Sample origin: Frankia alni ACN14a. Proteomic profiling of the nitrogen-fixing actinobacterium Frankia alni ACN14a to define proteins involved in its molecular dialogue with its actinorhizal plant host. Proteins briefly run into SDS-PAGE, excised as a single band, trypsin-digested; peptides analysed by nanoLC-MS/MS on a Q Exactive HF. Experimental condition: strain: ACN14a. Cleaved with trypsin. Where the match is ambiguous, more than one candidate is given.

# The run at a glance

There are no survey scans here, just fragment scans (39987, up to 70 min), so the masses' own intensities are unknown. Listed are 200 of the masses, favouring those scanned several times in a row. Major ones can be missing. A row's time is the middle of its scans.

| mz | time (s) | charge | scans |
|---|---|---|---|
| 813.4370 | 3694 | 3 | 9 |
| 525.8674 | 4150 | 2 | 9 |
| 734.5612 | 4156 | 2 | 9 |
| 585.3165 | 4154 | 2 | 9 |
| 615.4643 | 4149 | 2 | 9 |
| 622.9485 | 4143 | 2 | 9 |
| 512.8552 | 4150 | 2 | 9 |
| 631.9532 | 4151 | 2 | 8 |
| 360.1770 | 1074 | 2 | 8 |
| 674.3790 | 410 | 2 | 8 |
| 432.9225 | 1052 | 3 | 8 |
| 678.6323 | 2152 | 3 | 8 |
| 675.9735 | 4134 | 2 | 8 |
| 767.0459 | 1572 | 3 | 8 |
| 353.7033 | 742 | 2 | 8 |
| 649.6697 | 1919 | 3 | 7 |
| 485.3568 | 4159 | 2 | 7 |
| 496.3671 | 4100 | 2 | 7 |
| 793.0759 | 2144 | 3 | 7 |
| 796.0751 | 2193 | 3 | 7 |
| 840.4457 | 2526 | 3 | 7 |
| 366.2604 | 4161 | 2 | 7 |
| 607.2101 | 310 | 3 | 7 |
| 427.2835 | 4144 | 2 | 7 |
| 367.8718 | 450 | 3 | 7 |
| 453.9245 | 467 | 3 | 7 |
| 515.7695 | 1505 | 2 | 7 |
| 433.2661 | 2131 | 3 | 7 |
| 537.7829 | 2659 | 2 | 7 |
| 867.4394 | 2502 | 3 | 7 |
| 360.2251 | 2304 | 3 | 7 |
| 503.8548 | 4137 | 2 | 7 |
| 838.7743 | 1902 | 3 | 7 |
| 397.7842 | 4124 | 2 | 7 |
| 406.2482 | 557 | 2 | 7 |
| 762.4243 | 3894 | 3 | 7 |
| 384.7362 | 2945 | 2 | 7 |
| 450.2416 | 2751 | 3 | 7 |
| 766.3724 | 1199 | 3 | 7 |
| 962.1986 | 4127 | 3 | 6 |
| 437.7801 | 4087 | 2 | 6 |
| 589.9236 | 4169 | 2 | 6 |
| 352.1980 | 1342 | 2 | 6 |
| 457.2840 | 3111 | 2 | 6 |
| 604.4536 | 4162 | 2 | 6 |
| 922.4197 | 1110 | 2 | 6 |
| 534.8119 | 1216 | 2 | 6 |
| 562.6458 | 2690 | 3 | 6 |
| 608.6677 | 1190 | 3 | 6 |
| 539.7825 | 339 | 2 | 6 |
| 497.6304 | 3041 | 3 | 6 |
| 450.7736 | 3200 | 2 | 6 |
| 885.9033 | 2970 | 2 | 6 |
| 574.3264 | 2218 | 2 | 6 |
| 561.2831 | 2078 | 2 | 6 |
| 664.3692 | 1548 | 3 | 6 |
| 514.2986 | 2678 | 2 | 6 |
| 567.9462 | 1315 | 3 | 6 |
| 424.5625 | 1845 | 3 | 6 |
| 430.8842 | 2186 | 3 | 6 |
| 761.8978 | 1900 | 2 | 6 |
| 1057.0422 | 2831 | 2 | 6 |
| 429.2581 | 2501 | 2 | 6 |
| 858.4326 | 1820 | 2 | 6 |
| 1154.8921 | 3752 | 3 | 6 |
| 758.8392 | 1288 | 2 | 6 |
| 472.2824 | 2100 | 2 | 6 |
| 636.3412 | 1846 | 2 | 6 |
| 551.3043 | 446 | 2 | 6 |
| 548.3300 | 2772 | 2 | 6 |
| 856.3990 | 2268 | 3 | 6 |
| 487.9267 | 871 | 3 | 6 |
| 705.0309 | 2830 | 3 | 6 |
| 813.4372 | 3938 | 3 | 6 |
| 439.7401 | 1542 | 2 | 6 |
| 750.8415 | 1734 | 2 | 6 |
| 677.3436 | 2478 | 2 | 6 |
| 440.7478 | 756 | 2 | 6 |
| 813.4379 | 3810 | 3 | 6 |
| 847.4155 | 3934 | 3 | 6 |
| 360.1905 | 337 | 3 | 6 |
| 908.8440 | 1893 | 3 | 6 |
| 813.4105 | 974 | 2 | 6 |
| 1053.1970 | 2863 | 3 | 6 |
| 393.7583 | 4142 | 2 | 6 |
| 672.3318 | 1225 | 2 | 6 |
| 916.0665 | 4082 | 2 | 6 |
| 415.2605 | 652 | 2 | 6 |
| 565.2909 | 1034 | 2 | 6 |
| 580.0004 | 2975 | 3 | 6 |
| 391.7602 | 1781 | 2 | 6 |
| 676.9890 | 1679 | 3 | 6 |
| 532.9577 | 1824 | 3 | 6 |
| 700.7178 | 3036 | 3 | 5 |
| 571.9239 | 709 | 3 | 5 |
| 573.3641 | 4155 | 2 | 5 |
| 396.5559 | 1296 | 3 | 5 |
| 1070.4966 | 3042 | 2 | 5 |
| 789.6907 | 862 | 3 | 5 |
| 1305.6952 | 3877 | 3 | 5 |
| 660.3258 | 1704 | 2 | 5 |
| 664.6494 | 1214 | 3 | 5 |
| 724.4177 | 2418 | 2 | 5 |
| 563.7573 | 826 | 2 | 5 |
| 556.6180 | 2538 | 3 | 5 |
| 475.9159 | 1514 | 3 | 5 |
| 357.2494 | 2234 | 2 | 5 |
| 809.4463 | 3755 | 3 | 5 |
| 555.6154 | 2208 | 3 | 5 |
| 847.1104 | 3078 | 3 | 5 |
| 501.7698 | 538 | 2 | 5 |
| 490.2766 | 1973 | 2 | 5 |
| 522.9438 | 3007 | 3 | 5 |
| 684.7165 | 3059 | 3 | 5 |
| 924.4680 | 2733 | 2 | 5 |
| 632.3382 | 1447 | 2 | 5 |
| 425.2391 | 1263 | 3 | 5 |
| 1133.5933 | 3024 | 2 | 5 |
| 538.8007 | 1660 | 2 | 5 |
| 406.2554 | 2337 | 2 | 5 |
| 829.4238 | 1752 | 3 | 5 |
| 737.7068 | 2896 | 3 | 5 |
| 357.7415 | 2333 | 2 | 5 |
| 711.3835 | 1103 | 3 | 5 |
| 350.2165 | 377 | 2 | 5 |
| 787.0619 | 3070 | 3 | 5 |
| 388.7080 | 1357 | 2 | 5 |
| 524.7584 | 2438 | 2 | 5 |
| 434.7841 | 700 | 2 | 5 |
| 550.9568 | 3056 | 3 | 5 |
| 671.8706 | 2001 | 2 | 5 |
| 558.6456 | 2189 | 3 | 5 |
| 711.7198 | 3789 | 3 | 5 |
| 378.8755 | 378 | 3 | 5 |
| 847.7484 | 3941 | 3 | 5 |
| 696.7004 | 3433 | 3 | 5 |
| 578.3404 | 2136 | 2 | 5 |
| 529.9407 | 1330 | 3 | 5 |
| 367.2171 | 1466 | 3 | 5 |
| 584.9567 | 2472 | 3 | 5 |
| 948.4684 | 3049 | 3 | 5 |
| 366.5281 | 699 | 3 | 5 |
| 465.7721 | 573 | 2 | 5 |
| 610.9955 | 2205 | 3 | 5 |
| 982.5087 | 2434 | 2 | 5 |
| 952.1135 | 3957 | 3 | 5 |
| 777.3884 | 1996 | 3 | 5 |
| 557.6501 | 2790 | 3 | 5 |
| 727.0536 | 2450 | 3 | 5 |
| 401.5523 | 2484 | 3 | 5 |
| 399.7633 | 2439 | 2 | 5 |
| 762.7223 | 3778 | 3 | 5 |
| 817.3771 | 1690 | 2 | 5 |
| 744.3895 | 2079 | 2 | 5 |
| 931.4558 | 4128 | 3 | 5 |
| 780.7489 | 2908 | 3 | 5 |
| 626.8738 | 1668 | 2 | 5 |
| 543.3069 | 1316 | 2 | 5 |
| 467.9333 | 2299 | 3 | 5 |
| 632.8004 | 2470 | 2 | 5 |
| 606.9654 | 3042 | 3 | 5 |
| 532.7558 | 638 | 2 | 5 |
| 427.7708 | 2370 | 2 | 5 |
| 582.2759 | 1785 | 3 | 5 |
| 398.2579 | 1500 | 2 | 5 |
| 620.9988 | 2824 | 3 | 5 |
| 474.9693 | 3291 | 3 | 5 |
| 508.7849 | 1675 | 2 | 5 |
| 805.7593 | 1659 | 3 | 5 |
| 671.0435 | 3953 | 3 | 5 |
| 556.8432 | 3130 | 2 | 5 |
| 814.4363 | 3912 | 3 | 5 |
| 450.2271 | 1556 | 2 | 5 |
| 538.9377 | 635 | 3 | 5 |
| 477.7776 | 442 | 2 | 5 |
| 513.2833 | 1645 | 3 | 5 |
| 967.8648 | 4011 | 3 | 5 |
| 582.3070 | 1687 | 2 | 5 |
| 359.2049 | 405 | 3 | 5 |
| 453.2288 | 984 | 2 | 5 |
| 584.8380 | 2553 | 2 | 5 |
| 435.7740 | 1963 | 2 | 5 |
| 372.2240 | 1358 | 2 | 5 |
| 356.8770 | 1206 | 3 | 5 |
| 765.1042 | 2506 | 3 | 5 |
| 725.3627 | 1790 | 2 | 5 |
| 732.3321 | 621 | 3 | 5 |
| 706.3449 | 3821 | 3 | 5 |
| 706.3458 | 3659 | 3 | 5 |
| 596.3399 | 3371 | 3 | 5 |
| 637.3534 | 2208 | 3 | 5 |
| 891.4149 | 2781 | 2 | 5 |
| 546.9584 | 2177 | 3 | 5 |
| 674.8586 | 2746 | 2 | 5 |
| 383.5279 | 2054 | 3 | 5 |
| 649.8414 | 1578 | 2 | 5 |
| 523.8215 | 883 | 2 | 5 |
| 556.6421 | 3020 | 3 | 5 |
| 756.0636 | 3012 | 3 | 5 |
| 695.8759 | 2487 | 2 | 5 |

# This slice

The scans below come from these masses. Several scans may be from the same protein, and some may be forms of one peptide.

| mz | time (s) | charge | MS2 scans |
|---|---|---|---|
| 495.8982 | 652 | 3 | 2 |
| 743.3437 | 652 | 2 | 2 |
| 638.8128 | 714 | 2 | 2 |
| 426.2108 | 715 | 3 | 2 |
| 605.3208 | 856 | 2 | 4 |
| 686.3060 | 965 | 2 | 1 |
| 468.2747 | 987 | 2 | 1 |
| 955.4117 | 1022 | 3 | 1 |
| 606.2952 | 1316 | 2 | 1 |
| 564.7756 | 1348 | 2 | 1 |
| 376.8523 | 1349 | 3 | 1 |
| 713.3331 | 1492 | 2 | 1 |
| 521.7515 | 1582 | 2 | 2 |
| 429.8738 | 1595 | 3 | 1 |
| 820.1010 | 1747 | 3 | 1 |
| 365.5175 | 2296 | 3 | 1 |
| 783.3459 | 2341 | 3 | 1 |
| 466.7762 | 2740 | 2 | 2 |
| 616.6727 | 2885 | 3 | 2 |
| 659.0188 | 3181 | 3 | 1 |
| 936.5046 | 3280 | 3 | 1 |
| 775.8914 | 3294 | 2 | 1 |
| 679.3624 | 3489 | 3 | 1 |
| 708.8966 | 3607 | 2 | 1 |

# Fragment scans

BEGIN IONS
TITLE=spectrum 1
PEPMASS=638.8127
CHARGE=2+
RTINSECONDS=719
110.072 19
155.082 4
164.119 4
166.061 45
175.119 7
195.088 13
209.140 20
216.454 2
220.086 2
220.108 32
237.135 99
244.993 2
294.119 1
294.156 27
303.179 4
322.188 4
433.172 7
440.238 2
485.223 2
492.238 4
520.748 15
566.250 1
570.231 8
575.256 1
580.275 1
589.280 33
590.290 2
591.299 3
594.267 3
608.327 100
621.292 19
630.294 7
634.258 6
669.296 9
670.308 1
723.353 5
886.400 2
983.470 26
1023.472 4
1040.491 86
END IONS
First choice: VHGPYDPAHGAR
How sure: confident
Not ruled out: none found
Source protein: Isoamylase (iam, Q0RNW9)
Fragment ions:
m/z 175.119: y1
m/z 303.179: y3
m/z 440.238: y4
m/z 608.327: y6
m/z 723.353: y7
m/z 983.470: y9
m/z 492.238: y9 2+
m/z 1040.491: y10
m/z 520.748: y10 2+
m/z 589.280: y11 2+
m/z 237.135: b2
m/z 294.156: b3
m/z 669.296: b6
m/z 591.299: y6-NH3
m/z 1023.472: y10-NH3
m/z 580.275: y11-H2O 2+
m/z 209.140: a2
m/z 630.294: prec-NH3 2+
m/z 155.082: internal GP
m/z 195.088: internal HG
m/z 433.172: internal GPYD
m/z 110.072: imm H

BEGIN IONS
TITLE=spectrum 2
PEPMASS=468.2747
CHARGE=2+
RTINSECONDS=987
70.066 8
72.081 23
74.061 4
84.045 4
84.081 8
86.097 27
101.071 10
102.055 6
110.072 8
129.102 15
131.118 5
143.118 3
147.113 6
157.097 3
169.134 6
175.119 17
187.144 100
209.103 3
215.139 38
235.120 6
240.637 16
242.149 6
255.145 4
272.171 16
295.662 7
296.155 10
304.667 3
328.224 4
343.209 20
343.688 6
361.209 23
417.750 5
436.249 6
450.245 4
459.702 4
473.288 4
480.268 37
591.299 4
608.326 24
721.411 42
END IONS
First choice: TILQHAPR
How sure: confident
Not ruled out: none found
Source protein: Methyltransferase FkbM domain-containing protein (FRAAL6433, Q0RBX4)
Fragment ions:
m/z 175.119: y1
m/z 272.171: y2
m/z 343.209: y3
m/z 480.268: y4
m/z 240.637: y4 2+
m/z 608.326: y5
m/z 304.667: y5 2+
m/z 721.411: y6
m/z 361.209: y6 2+
m/z 417.750: y7 2+
m/z 215.139: b2
m/z 328.224: b3
m/z 255.145: y2-NH3
m/z 591.299: y5-NH3
m/z 296.155: y5-NH3 2+
m/z 74.061: a1
m/z 187.144: a2
m/z 209.103: internal HA
m/z 242.149: internal LQ
m/z 450.245: internal LQHA
m/z 70.066: imm P
m/z 84.045: imm Q-NH3
m/z 86.097: imm L/I
m/z 101.071: imm Q
m/z 110.072: imm H

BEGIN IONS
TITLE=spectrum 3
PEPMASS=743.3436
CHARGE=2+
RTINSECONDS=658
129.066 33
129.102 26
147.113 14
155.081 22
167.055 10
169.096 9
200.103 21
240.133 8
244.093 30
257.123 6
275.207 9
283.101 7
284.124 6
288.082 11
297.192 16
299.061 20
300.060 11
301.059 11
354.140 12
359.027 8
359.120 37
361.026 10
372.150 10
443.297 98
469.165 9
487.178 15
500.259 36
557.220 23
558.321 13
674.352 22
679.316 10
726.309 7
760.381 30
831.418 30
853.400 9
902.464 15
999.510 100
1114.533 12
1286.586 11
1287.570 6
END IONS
First choice: GAAGDDPAASDDPAKK
How sure: confident
Not ruled out: none found
Source protein: Isoamylase (iam, Q0RNW9)
Fragment ions:
m/z 147.113: y1
m/z 275.207: y2
m/z 443.297: y4
m/z 558.321: y5
m/z 760.381: y7
m/z 831.418: y8
m/z 902.464: y9
m/z 999.510: y10
m/z 500.259: y10 2+
m/z 1114.533: y11
m/z 1286.586: y13
m/z 679.316: y14 2+
m/z 129.066: b2
m/z 200.103: b3
m/z 257.123: b4
m/z 372.150: b5
m/z 487.178: b6
m/z 726.309: b9
m/z 129.102: y1-H2O
m/z 354.140: b5-H2O
m/z 469.165: b6-H2O
m/z 169.096: internal PA
m/z 240.133: internal PAA
m/z 244.093: internal AGD
m/z 284.124: internal DPA
m/z 288.082: internal GDD
m/z 297.192: internal PAK
m/z 359.120: internal AGDD
m/z 557.220: internal PAASDD

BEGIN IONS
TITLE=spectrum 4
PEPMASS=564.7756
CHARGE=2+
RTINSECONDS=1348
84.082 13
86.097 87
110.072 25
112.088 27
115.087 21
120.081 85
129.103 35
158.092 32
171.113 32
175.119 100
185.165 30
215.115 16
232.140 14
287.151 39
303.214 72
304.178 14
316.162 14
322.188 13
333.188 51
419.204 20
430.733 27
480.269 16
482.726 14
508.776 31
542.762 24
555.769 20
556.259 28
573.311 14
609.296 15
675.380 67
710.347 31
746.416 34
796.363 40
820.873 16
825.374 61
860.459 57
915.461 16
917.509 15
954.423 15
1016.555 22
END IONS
First choice: FRDTFETGR
How sure: confident
Not ruled out: none found
Source protein: Methyltransferase FkbM domain-containing protein (FRAAL6433, Q0RBX4)
Fragment ions:
m/z 175.119: y1
m/z 232.140: y2
m/z 333.188: y3
m/z 609.296: y5
m/z 710.347: y6
m/z 825.374: y7
m/z 304.178: b2
m/z 419.204: b3
m/z 796.363: b6
m/z 954.423: b8
m/z 158.092: y1-NH3
m/z 215.115: y2-NH3
m/z 316.162: y3-NH3
m/z 482.726: y8-NH3 2+
m/z 287.151: b2-NH3
m/z 555.769: prec-H2O 2+
m/z 556.259: prec-NH3 2+
m/z 112.088: imm R-NH3
m/z 120.081: imm F
Likely co-fragmented peptide: IGVNAGSLDKR/2 at m/z 565.32, with b2 171.113, y2 303.214, y6 675.380, y7 746.416, y8 860.459, y10 1016.555

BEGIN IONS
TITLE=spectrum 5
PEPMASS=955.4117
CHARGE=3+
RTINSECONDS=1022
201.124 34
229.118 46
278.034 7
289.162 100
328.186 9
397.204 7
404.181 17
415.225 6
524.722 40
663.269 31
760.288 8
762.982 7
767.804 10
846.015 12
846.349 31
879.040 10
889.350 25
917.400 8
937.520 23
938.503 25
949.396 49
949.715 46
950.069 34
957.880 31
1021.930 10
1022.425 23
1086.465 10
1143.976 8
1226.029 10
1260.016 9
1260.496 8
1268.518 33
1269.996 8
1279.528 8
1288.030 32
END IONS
First choice: DLVSYNEKHNEANGEDNRDGSDDNR at M+1
How sure: confident
Not ruled out: none found
Source protein: Isoamylase (iam, Q0RNW9)
Fragment ions:
m/z 289.162: y2
m/z 663.269: y6
m/z 524.722: y9 2+
m/z 767.804: y14 2+
m/z 889.350: y16 2+
m/z 957.880: y17 2+
m/z 1021.930: y18 2+
m/z 1268.518: y22 2+
m/z 846.015: y22 3+
m/z 879.040: y23 3+
m/z 229.118: b2
m/z 328.186: b3
m/z 1288.030: b23 2+
m/z 760.288: y7-H2O
m/z 1260.016: y22-NH3 2+
m/z 397.204: b4-H2O
m/z 1279.528: b23-NH3 2+
m/z 201.124: a2
m/z 949.396: prec-NH3 3+
m/z 846.349: y22 3+ 13C
m/z 1022.425: y18 2+ 13C

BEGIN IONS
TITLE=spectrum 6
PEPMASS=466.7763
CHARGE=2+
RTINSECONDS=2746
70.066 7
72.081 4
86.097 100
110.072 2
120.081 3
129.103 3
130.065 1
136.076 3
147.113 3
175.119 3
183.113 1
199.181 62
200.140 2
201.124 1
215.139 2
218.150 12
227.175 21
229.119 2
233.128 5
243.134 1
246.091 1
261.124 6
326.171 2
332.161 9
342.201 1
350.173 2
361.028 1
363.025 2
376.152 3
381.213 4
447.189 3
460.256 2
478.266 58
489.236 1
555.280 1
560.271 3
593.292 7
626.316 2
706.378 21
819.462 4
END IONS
First choice: LLLDPYAK
How sure: confident
Not ruled out: none found
Source protein: Isoamylase (iam, Q0RNW9)
Fragment ions:
m/z 147.113: y1
m/z 218.150: y2
m/z 381.213: y3
m/z 478.266: y4
m/z 593.292: y5
m/z 706.378: y6
m/z 819.462: y7
m/z 227.175: b2
m/z 129.103: y1-H2O
m/z 200.140: y2-H2O
m/z 201.124: y2-NH3
m/z 460.256: y4-H2O
m/z 199.181: a2
m/z 229.119: internal LD
m/z 233.128: internal PY-CO
m/z 261.124: internal PY
m/z 326.171: internal LDP
m/z 332.161: internal PYA
m/z 342.201: internal LLD
m/z 376.152: internal DPY
m/z 447.189: internal DPYA
m/z 489.236: internal LDPY
m/z 70.066: imm P
m/z 86.097: imm L/I
m/z 136.076: imm Y

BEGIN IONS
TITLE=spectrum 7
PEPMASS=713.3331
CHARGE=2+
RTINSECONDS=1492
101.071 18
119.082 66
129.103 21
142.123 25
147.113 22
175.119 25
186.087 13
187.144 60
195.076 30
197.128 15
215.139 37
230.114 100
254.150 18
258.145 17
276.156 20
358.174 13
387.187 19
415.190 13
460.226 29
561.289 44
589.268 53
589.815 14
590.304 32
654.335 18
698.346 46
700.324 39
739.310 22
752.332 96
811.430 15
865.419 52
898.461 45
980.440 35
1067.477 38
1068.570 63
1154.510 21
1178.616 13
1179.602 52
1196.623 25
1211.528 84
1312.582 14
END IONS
First choice: LTGSSDLYENNGR
How sure: confident
Not ruled out: none found
Source protein: Isoamylase (iam, Q0RNW9)
Fragment ions:
m/z 175.119: y1
m/z 460.226: y4
m/z 589.268: y5
m/z 752.332: y6
m/z 865.419: y7
m/z 980.440: y8
m/z 1067.477: y9
m/z 1154.510: y10
m/z 1211.528: y11
m/z 1312.582: y12
m/z 215.139: b2
m/z 197.128: b2-H2O
m/z 254.150: b3-H2O
m/z 187.144: a2
Likely co-fragmented peptide: TQQGLSLHGVEEK/2 at m/z 713.37, with y1 147.113, b2 230.114, y2 276.156, b3 358.174, y5 561.289, y6 698.346, y7 811.430, y8 898.461, y10 1068.570, y11 1196.623

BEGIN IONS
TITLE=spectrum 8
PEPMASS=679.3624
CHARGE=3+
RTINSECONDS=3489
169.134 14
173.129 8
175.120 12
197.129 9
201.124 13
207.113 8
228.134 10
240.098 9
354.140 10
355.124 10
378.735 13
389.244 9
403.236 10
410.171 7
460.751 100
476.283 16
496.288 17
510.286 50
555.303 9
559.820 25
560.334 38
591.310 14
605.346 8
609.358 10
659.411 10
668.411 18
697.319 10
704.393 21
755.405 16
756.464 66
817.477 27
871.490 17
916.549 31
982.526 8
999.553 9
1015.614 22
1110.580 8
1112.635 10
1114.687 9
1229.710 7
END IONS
First choice: LSSFFDLVQQDPVVSQVK
How sure: fairly confident
Not ruled out: none found
Source protein: Isoamylase (iam, Q0RNW9)
Fragment ions:
m/z 560.334: y5
m/z 659.411: y6
m/z 756.464: y7
m/z 378.735: y7 2+
m/z 871.490: y8
m/z 999.553: y9
m/z 201.124: b2
m/z 697.319: b6
m/z 982.526: y9-NH3
m/z 1110.580: y10-NH3
m/z 555.303: y10-H2O 2+
m/z 173.129: a2
m/z 410.171: internal FFD
Likely co-fragmented peptide: RLVELGHDVVVLLDSITR/3 at m/z 678.73, with y1 175.120, y4 476.283, y5 591.310, b6 668.411, y6 704.393, y7 817.477, y8 916.549, y9 1015.614, y10 1114.687, y11 1229.710

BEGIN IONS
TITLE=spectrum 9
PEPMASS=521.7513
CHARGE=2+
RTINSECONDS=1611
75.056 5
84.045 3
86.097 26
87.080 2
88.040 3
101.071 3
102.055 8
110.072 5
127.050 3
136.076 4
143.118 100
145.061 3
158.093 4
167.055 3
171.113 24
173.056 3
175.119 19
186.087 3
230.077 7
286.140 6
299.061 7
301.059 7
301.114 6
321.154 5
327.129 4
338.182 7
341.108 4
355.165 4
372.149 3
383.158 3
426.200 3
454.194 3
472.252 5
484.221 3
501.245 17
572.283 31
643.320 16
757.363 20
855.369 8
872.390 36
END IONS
First choice: GIDNAAYYR
How sure: confident
Not ruled out: none found
Source protein: Isoamylase (iam, Q0RNW9)
Fragment ions:
m/z 175.119: y1
m/z 338.182: y2
m/z 501.245: y3
m/z 572.283: y4
m/z 643.320: y5
m/z 757.363: y6
m/z 872.390: y7
m/z 171.113: b2
m/z 286.140: b3
m/z 158.093: y1-NH3
m/z 321.154: y2-NH3
m/z 484.221: y3-NH3
m/z 855.369: y7-NH3
m/z 383.158: b4-NH3
m/z 454.194: b5-NH3
m/z 143.118: a2
m/z 186.087: internal NA
m/z 230.077: internal DN
m/z 301.114: internal DNA
m/z 372.149: internal DNAA
m/z 86.097: imm L/I
m/z 88.040: imm D
m/z 136.076: imm Y

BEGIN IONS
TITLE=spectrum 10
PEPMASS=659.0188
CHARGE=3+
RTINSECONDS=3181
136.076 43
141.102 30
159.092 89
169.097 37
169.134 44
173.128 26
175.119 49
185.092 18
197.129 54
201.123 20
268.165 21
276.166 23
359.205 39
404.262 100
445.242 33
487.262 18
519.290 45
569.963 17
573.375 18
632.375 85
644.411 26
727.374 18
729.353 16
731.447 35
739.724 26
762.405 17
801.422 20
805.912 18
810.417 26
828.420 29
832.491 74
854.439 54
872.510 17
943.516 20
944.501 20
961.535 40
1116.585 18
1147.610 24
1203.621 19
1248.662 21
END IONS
First choice: VPAPSFGATWETVIDTRK
How sure: fairly confident
Not ruled out: none found
Source protein: Isoamylase (iam, Q0RNW9)
Fragment ions:
m/z 404.262: y3
m/z 519.290: y4
m/z 632.375: y5
m/z 731.447: y6
m/z 832.491: y7
m/z 961.535: y8
m/z 1147.610: y9
m/z 1248.662: y10
m/z 762.405: y13 2+
m/z 805.912: y14 2+
m/z 854.439: y15 2+
m/z 569.963: y15 3+
m/z 197.129: b2
m/z 268.165: b3
m/z 727.374: b8
m/z 828.420: b9
m/z 943.516: y8-H2O
m/z 944.501: y8-NH3
m/z 810.417: b9-H2O
m/z 169.134: a2
m/z 141.102: internal PA-CO
m/z 169.097: internal PA
m/z 173.128: internal TV-CO
m/z 185.092: internal PS
m/z 201.123: internal TV
m/z 159.092: imm W

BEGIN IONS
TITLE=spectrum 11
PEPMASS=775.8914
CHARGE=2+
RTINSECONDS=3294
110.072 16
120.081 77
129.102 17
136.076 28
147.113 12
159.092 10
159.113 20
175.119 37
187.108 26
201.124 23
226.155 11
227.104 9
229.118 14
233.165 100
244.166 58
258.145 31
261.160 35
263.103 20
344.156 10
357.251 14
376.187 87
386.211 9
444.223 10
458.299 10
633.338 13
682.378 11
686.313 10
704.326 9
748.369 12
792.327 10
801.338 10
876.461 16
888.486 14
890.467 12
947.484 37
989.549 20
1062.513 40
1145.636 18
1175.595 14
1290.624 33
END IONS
First choice: IFDLDGDGPYTLPK
How sure: confident
Not ruled out: none found
Source protein: Methyltransferase FkbM domain-containing protein (FRAAL6433, Q0RBX4)
Fragment ions:
m/z 147.113: y1
m/z 244.166: y2
m/z 357.251: y3
m/z 458.299: y4
m/z 890.467: y8
m/z 947.484: y9
m/z 1062.513: y10
m/z 1175.595: y11
m/z 1290.624: y12
m/z 261.160: b2
m/z 376.187: b3
m/z 129.102: y1-H2O
m/z 226.155: y2-H2O
m/z 233.165: a2
m/z 201.124: internal DL-CO
m/z 229.118: internal DL
m/z 263.103: internal FD
m/z 120.081: imm F
m/z 136.076: imm Y
Likely co-fragmented peptide: SVAFGVLKDLMVDR/2 at m/z 775.42, with y1 175.119, b2 187.108, b3 258.145, y5 633.338, y6 748.369, y7 876.461, y8 989.549, y10 1145.636

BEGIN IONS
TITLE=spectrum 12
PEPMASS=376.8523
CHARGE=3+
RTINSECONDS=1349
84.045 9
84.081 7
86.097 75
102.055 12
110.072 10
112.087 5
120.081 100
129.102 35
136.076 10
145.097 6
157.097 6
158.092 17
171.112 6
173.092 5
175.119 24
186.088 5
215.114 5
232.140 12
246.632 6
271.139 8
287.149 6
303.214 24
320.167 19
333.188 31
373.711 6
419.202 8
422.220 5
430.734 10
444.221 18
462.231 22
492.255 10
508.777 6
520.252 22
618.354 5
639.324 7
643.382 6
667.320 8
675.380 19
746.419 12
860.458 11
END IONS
Same neutral mass as scan 4, in a different charge state and at about the same time. Recurring here: that scan's b3, y1, y2 and y3.
First choice: FRDTFETGR
How sure: confident
Not ruled out: none found
Source protein: Methyltransferase FkbM domain-containing protein (FRAAL6433, Q0RBX4)
Fragment ions:
m/z 175.119: y1
m/z 232.140: y2
m/z 333.188: y3
m/z 462.231: y4
m/z 419.202: b3
m/z 520.252: b4
m/z 667.320: b5
m/z 158.092: y1-NH3
m/z 215.114: y2-NH3
m/z 444.221: y4-H2O
m/z 287.149: b2-NH3
m/z 492.255: a4
m/z 639.324: a5
m/z 84.045: imm E-H2O
m/z 102.055: imm E
m/z 112.087: imm R-NH3
m/z 120.081: imm F
Likely co-fragmented peptide: IGVNAGSLDKR/3 at m/z 377.21, with b2 171.112, y2 303.214, y5 618.354, y6 675.380, y7 746.419, y8 860.458

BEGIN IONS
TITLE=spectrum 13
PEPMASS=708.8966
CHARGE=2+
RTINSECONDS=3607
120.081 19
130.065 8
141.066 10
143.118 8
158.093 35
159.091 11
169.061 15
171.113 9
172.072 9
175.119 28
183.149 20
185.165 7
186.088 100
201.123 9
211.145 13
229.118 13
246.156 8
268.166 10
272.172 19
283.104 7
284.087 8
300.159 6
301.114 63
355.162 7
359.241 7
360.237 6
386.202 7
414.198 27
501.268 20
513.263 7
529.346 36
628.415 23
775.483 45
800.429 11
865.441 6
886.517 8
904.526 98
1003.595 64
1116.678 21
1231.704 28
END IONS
First choice: NADLVEFVGLLAR
How sure: confident
Not ruled out: none found
Source protein: Isoamylase (iam, Q0RNW9)
Fragment ions:
m/z 175.119: y1
m/z 246.156: y2
m/z 359.241: y3
m/z 529.346: y5
m/z 628.415: y6
m/z 775.483: y7
m/z 904.526: y8
m/z 1003.595: y9
m/z 1116.678: y10
m/z 1231.704: y11
m/z 186.088: b2
m/z 301.114: b3
m/z 414.198: b4
m/z 513.263: b5
m/z 886.517: y8-H2O
m/z 169.061: b2-NH3
m/z 283.104: b3-H2O
m/z 284.087: b3-NH3
m/z 158.093: a2
m/z 386.202: a4
m/z 143.118: internal GL-CO
m/z 171.113: internal GL
m/z 201.123: internal DL-CO
m/z 229.118: internal DL
m/z 120.081: imm F

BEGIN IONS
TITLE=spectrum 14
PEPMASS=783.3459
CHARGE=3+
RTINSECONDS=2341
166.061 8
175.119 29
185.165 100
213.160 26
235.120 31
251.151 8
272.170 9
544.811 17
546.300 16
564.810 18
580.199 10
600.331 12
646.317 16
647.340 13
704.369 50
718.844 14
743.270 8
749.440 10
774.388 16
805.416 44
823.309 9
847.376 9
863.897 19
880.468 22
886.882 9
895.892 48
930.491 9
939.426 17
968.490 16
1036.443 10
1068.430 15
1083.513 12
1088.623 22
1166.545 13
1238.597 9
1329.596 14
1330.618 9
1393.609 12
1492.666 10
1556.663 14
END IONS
First choice: LVDDDPHYYM[Oxidation]DYTGTGNSLR
How sure: confident
Not ruled out: none found
Source protein: Isoamylase (iam, Q0RNW9)
Fragment ions:
m/z 175.119: y1
m/z 546.300: y5
m/z 647.340: y6
m/z 704.369: y7
m/z 805.416: y8
m/z 968.490: y9
m/z 1083.513: y10
m/z 1393.609: y12
m/z 1556.663: y13
m/z 847.376: y14 2+
m/z 895.892: y15 2+
m/z 1068.430: y18 2+
m/z 213.160: b2
m/z 1166.545: y11-CH4SO
m/z 1492.666: y13-CH4SO
m/z 863.897: y15-CH4SO 2+
m/z 886.882: y15-H2O 2+
m/z 1036.443: y18-CH4SO 2+
m/z 185.165: a2
m/z 235.120: internal PH
m/z 823.309: internal PHYYM[Oxidation]D

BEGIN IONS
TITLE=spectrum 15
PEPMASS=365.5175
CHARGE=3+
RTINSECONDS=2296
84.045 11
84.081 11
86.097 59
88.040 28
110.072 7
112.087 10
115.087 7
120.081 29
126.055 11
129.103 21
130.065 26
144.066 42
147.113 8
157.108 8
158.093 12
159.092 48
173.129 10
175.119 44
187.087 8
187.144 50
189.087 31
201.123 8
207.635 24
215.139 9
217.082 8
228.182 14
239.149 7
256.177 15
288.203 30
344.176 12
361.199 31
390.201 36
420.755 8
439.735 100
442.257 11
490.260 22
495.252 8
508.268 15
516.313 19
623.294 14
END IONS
First choice: DTVRDFWR
How sure: confident
Not ruled out: none found
Source protein: Isoamylase (iam, Q0RNW9)
Fragment ions:
m/z 175.119: y1
m/z 361.199: y2
m/z 508.268: y3
m/z 623.294: y4
m/z 390.201: y5 2+
m/z 439.735: y6 2+
m/z 490.260: y7 2+
m/z 217.082: b2
m/z 157.108: y1-H2O
m/z 158.093: y1-NH3
m/z 88.040: a1
m/z 189.087: a2
m/z 173.129: internal TV-CO
m/z 201.123: internal TV
m/z 228.182: internal VR-CO
m/z 256.177: internal VR
m/z 112.087: imm R-NH3
m/z 120.081: imm F
m/z 159.092: imm W

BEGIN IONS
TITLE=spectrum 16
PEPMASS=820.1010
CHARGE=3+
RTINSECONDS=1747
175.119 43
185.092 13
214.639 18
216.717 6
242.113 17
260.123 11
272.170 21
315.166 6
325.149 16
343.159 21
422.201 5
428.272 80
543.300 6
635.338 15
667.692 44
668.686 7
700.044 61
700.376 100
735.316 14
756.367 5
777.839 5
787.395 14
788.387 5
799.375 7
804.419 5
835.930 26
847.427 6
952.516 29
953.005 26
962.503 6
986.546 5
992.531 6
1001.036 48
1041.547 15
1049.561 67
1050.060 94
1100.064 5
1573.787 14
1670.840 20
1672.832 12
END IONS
First choice: not identified

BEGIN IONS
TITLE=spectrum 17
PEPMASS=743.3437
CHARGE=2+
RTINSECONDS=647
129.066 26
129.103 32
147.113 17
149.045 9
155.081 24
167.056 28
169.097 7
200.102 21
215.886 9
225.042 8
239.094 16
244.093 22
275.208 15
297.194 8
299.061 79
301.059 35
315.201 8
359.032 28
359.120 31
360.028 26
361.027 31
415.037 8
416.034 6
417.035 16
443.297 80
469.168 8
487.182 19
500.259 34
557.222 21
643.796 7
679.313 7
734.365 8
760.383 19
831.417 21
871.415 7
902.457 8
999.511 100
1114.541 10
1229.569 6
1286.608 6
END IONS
The same precursor as scan 3 and at about the same time. The peaks in common include that scan's y4, y7, y8, y9, y10, y10 2+, y11 and y14 2+.
First choice: GAAGDDPAASDDPAKK
How sure: confident
Not ruled out: none found
Source protein: Isoamylase (iam, Q0RNW9)
Fragment ions:
m/z 147.113: y1
m/z 275.208: y2
m/z 443.297: y4
m/z 760.383: y7
m/z 831.417: y8
m/z 902.457: y9
m/z 999.511: y10
m/z 500.259: y10 2+
m/z 1114.541: y11
m/z 1229.569: y12
m/z 643.796: y13 2+
m/z 679.313: y14 2+
m/z 129.066: b2
m/z 200.102: b3
m/z 487.182: b6
m/z 129.103: y1-H2O
m/z 469.168: b6-H2O
m/z 169.097: internal PA
m/z 244.093: internal AGD
m/z 297.194: internal PAK
m/z 359.120: internal AGDD
m/z 557.222: internal PAASDD

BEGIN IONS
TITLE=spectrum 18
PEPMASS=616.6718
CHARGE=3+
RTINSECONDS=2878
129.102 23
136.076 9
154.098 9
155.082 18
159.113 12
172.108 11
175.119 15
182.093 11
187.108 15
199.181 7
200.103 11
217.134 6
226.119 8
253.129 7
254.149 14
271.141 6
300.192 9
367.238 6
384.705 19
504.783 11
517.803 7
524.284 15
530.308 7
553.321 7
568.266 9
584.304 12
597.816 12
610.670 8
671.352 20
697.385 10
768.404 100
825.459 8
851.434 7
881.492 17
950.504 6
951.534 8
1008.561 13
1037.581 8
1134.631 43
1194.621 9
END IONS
First choice: QAALSDKPGVLPFSYVR
How sure: confident
Not ruled out: none found
Source protein: Methyltransferase FkbM domain-containing protein (FRAAL6433, Q0RBX4)
Fragment ions:
m/z 175.119: y1
m/z 524.284: y4
m/z 671.352: y5
m/z 768.404: y6
m/z 384.705: y6 2+
m/z 881.492: y7
m/z 1037.581: y9
m/z 1134.631: y10
m/z 200.103: b2
m/z 271.141: b3
m/z 182.093: b2-H2O
m/z 253.129: b3-H2O
m/z 851.434: b9-NH3
m/z 950.504: b10-NH3
m/z 172.108: a2
m/z 610.670: prec-H2O 3+
m/z 155.082: internal PG
m/z 254.149: internal PGV
m/z 136.076: imm Y

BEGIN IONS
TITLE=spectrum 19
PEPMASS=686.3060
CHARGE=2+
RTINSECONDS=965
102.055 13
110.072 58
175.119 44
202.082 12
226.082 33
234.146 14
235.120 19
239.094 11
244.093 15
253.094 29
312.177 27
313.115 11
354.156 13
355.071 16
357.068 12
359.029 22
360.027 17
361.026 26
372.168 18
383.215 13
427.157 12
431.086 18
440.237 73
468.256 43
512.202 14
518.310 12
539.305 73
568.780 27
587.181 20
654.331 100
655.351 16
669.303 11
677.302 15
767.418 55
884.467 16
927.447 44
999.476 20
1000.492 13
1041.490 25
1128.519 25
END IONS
First choice: ENSNC[Carbamidomethyl]IDVGAHR
How sure: confident
Not ruled out: none found
Source protein: Methyltransferase FkbM domain-containing protein (FRAAL6433, Q0RBX4)
Fragment ions:
m/z 175.119: y1
m/z 312.177: y2
m/z 383.215: y3
m/z 440.237: y4
m/z 539.305: y5
m/z 654.331: y6
m/z 767.418: y7
m/z 927.447: y8
m/z 1041.490: y9
m/z 1128.519: y10
m/z 244.093: b2
m/z 226.082: b2-H2O
m/z 313.115: b3-H2O
m/z 427.157: b4-H2O
m/z 102.055: a1
m/z 677.302: prec-H2O 2+
m/z 202.082: internal NS
m/z 110.072: imm H

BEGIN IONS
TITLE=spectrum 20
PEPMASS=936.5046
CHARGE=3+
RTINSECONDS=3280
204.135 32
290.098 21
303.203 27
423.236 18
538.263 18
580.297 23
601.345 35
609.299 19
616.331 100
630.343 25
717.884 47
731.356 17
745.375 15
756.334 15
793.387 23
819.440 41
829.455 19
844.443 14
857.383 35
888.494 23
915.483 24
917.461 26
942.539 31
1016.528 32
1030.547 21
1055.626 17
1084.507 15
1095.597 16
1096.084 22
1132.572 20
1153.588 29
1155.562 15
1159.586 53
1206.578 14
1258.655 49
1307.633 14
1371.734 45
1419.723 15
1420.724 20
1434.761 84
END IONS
First choice: KSTAEIDATLEVIPLAHTALDPTDVGK at M+2
How sure: confident
Not ruled out: none found
Source protein: Isoamylase (iam, Q0RNW9)
Fragment ions:
m/z 204.135: y2
m/z 303.203: y3
m/z 616.331: y6
m/z 731.356: y7
m/z 844.443: y8
m/z 915.483: y9
m/z 1016.528: y10
m/z 1153.588: y11
m/z 1434.761: y14
m/z 717.884: y14 2+
m/z 630.343: b6
m/z 745.375: b7
m/z 917.461: b9
m/z 1030.547: b10
m/z 1159.586: b11
m/z 580.297: b11 2+
m/z 1258.655: b12
m/z 1371.734: b13
m/z 1095.597: b21 2+
m/z 423.236: internal LAHT

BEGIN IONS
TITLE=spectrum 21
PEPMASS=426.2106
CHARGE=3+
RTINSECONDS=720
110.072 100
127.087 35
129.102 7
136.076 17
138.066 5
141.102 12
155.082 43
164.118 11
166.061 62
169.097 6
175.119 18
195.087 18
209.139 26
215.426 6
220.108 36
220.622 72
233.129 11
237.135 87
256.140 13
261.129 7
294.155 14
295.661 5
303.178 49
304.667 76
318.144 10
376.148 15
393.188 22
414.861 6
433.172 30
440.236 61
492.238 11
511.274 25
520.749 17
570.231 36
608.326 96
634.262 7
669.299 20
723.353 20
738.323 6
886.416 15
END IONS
Same neutral mass as scan 1, in a different charge state and at about the same time. Recurring here: that scan's b6, y1, y3, y4, y6, y7, y9 2+ and y10 2+.
First choice: VHGPYDPAHGAR
How sure: confident
Not ruled out: none found
Source protein: Isoamylase (iam, Q0RNW9)
Fragment ions:
m/z 175.119: y1
m/z 303.178: y3
m/z 440.236: y4
m/z 220.622: y4 2+
m/z 511.274: y5
m/z 256.140: y5 2+
m/z 608.326: y6
m/z 304.667: y6 2+
m/z 723.353: y7
m/z 886.416: y8
m/z 492.238: y9 2+
m/z 520.749: y10 2+
m/z 393.188: y11 3+
m/z 237.135: b2
m/z 294.155: b3
m/z 669.299: b6
m/z 209.139: a2
m/z 127.087: internal GP-CO
m/z 141.102: internal PA-CO
m/z 155.082: internal GP
m/z 169.097: internal PA
m/z 195.087: internal HG
m/z 318.144: internal GPY
m/z 376.148: internal PYD
m/z 433.172: internal GPYD
m/z 110.072: imm H
m/z 136.076: imm Y

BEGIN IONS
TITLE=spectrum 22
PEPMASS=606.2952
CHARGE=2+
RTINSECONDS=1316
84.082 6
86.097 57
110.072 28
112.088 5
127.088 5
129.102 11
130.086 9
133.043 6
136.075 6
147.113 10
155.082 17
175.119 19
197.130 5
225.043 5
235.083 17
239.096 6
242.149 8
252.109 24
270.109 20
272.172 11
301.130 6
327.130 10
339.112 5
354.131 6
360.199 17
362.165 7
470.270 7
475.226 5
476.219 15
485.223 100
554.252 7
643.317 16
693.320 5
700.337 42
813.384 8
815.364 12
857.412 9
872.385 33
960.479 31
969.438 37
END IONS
First choice: GALPGDGPADNAR at M+1
How sure: fairly confident
Not ruled out: none found
Source protein: Urease subunit alpha (ureC, Q0RQS0)
Fragment ions:
m/z 175.119: y1
m/z 360.199: y3
m/z 475.226: y4
m/z 643.317: y6
m/z 700.337: y7
m/z 815.364: y8
m/z 872.385: y9
m/z 969.438: y10
m/z 485.223: y10 2+
m/z 242.149: b3
m/z 476.219: y10-H2O 2+
m/z 127.088: internal PG-CO
m/z 155.082: internal PG
m/z 270.109: internal PGD
m/z 327.130: internal PGDG
m/z 86.097: imm L/I
m/z 112.088: imm R-NH3

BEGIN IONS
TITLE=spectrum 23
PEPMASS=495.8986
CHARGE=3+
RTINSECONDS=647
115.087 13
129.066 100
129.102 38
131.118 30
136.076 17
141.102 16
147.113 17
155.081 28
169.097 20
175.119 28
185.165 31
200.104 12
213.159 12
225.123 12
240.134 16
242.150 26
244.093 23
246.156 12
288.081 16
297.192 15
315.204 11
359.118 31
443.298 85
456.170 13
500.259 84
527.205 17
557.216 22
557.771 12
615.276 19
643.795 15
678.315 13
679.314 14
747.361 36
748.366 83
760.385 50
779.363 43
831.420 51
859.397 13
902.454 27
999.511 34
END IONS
The same neutral mass as scan 17, in a different charge state and at about the same time. Shared peaks include scan 17's y4, y7, y8, y9, y10, y10 2+, y13 2+ and y14 2+.
First choice: GAAGDDPAASDDPAKK
How sure: confident
Not ruled out: none found
Source protein: Isoamylase (iam, Q0RNW9)
Fragment ions:
m/z 147.113: y1
m/z 443.298: y4
m/z 760.385: y7
m/z 831.420: y8
m/z 902.454: y9
m/z 999.511: y10
m/z 500.259: y10 2+
m/z 557.771: y11 2+
m/z 643.795: y13 2+
m/z 679.314: y14 2+
m/z 129.066: b2
m/z 200.104: b3
m/z 129.102: y1-H2O
m/z 141.102: internal PA-CO
m/z 169.097: internal PA
m/z 240.134: internal PAA
m/z 244.093: internal AGD
m/z 288.081: internal GDD
m/z 297.192: internal PAK
m/z 359.118: internal AGDD
m/z 557.216: internal PAASDD

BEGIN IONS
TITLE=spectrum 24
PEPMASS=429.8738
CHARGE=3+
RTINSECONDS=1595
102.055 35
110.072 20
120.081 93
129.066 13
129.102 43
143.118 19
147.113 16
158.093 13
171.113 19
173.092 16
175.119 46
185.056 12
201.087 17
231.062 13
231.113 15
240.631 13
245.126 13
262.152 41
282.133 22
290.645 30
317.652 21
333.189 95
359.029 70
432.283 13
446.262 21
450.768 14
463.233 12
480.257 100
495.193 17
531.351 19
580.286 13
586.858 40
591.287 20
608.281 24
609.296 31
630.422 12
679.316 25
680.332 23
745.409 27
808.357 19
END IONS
First choice: GQDHGIAEFASR
How sure: confident
Not ruled out: none found
Source protein: Isoamylase (iam, Q0RNW9)
Fragment ions:
m/z 175.119: y1
m/z 262.152: y2
m/z 333.189: y3
m/z 480.257: y4
m/z 240.631: y4 2+
m/z 609.296: y5
m/z 680.332: y6
m/z 495.193: b5
m/z 608.281: b6
m/z 679.316: b7
m/z 808.357: b8
m/z 245.126: y2-NH3
m/z 463.233: y4-NH3
m/z 591.287: y5-H2O
m/z 158.093: a2
m/z 580.286: a6
m/z 143.118: internal GI-CO
m/z 171.113: internal GI
m/z 173.092: internal AE-CO
m/z 201.087: internal AE
m/z 102.055: imm E
m/z 110.072: imm H
m/z 120.081: imm F

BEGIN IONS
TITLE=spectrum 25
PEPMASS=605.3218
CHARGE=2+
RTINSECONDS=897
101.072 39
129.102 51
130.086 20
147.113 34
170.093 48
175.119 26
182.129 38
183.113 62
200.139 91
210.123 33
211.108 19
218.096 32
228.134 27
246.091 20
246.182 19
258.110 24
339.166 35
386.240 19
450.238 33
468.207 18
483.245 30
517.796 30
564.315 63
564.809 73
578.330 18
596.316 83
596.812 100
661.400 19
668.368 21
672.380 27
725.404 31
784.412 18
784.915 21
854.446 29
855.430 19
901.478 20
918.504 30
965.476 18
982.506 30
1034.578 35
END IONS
First choice: QVQEFKGM[Oxidation]VK
How sure: fairly confident
Not ruled out: none found
Source protein: Isoamylase (iam, Q0RNW9)
Fragment ions:
m/z 147.113: y1
m/z 246.182: y2
m/z 450.238: y4
m/z 578.330: y5
m/z 725.404: y6
m/z 854.446: y7
m/z 982.506: y8
m/z 228.134: b2
m/z 129.102: y1-H2O
m/z 130.086: y1-NH3
m/z 386.240: y4-CH4SO
m/z 661.400: y6-CH4SO
m/z 918.504: y8-CH4SO
m/z 965.476: y8-NH3
m/z 483.245: y8-NH3 2+
m/z 210.123: b2-H2O
m/z 211.108: b2-NH3
m/z 339.166: b3-NH3
m/z 468.207: b4-NH3
m/z 101.072: a1
m/z 200.139: a2
m/z 596.316: prec-H2O 2+
m/z 596.812: prec-NH3 2+
m/z 258.110: internal QE

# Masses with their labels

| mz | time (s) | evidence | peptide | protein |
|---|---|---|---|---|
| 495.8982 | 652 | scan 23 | GAAGDDPAASDDPAKK | iam |
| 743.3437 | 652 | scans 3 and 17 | GAAGDDPAASDDPAKK | iam |
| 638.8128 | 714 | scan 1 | VHGPYDPAHGAR | iam |
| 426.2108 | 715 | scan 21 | VHGPYDPAHGAR | iam |
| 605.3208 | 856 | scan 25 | QVQEFKGM[Oxidation]VK | iam |
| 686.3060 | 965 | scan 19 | ENSNC[Carbamidomethyl]IDVGAHR | Methyltransferase FkbM domain-containing protein (Q0RBX4) |
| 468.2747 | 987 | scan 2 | TILQHAPR | Methyltransferase FkbM domain-containing protein (Q0RBX4) |
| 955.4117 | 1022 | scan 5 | DLVSYNEKHNEANGEDNRDGSDDNR at M+1 | iam |
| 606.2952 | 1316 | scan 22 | GALPGDGPADNAR at M+1 | ureC |
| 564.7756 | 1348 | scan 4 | FRDTFETGR | Methyltransferase FkbM domain-containing protein (Q0RBX4) |
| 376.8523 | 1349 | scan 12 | FRDTFETGR | Methyltransferase FkbM domain-containing protein (Q0RBX4) |
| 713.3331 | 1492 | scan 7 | LTGSSDLYENNGR | iam |
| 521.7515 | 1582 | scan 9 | GIDNAAYYR | iam |
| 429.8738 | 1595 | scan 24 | GQDHGIAEFASR | iam |
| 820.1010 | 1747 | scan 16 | no label | - |
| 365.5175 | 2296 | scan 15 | DTVRDFWR | iam |
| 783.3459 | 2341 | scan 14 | LVDDDPHYYM[Oxidation]DYTGTGNSLR | iam |
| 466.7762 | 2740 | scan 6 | LLLDPYAK | iam |
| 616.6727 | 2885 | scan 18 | QAALSDKPGVLPFSYVR | Methyltransferase FkbM domain-containing protein (Q0RBX4) |
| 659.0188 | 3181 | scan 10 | VPAPSFGATWETVIDTRK | iam |
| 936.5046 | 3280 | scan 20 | KSTAEIDATLEVIPLAHTALDPTDVGK at M+2 | iam |
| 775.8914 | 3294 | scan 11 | IFDLDGDGPYTLPK | Methyltransferase FkbM domain-containing protein (Q0RBX4) |
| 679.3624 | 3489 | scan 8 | LSSFFDLVQQDPVVSQVK | iam |
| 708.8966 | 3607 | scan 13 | NADLVEFVGLLAR | iam |

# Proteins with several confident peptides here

- Scans 1, 3, 5, 6, 7, 8, 9, 10, 13, 14, 15, 17, 20, 21, 23, 24 and 25: 14 peptides of Isoamylase (iam, Q0RNW9). These scans cover residues 100-111, 117-124, 272-281, 313-341, 385-402, 433-465, 484-508, 581-593, 621-636 and 700-743 of its 765 residues.
- Scans 2, 4, 11, 12, 18 and 19: 5 peptides of Methyltransferase FkbM domain-containing protein (FRAAL6433, Q0RBX4). These scans cover residues 38-49, 55-62, 89-105 and 202-224 of its 232 residues.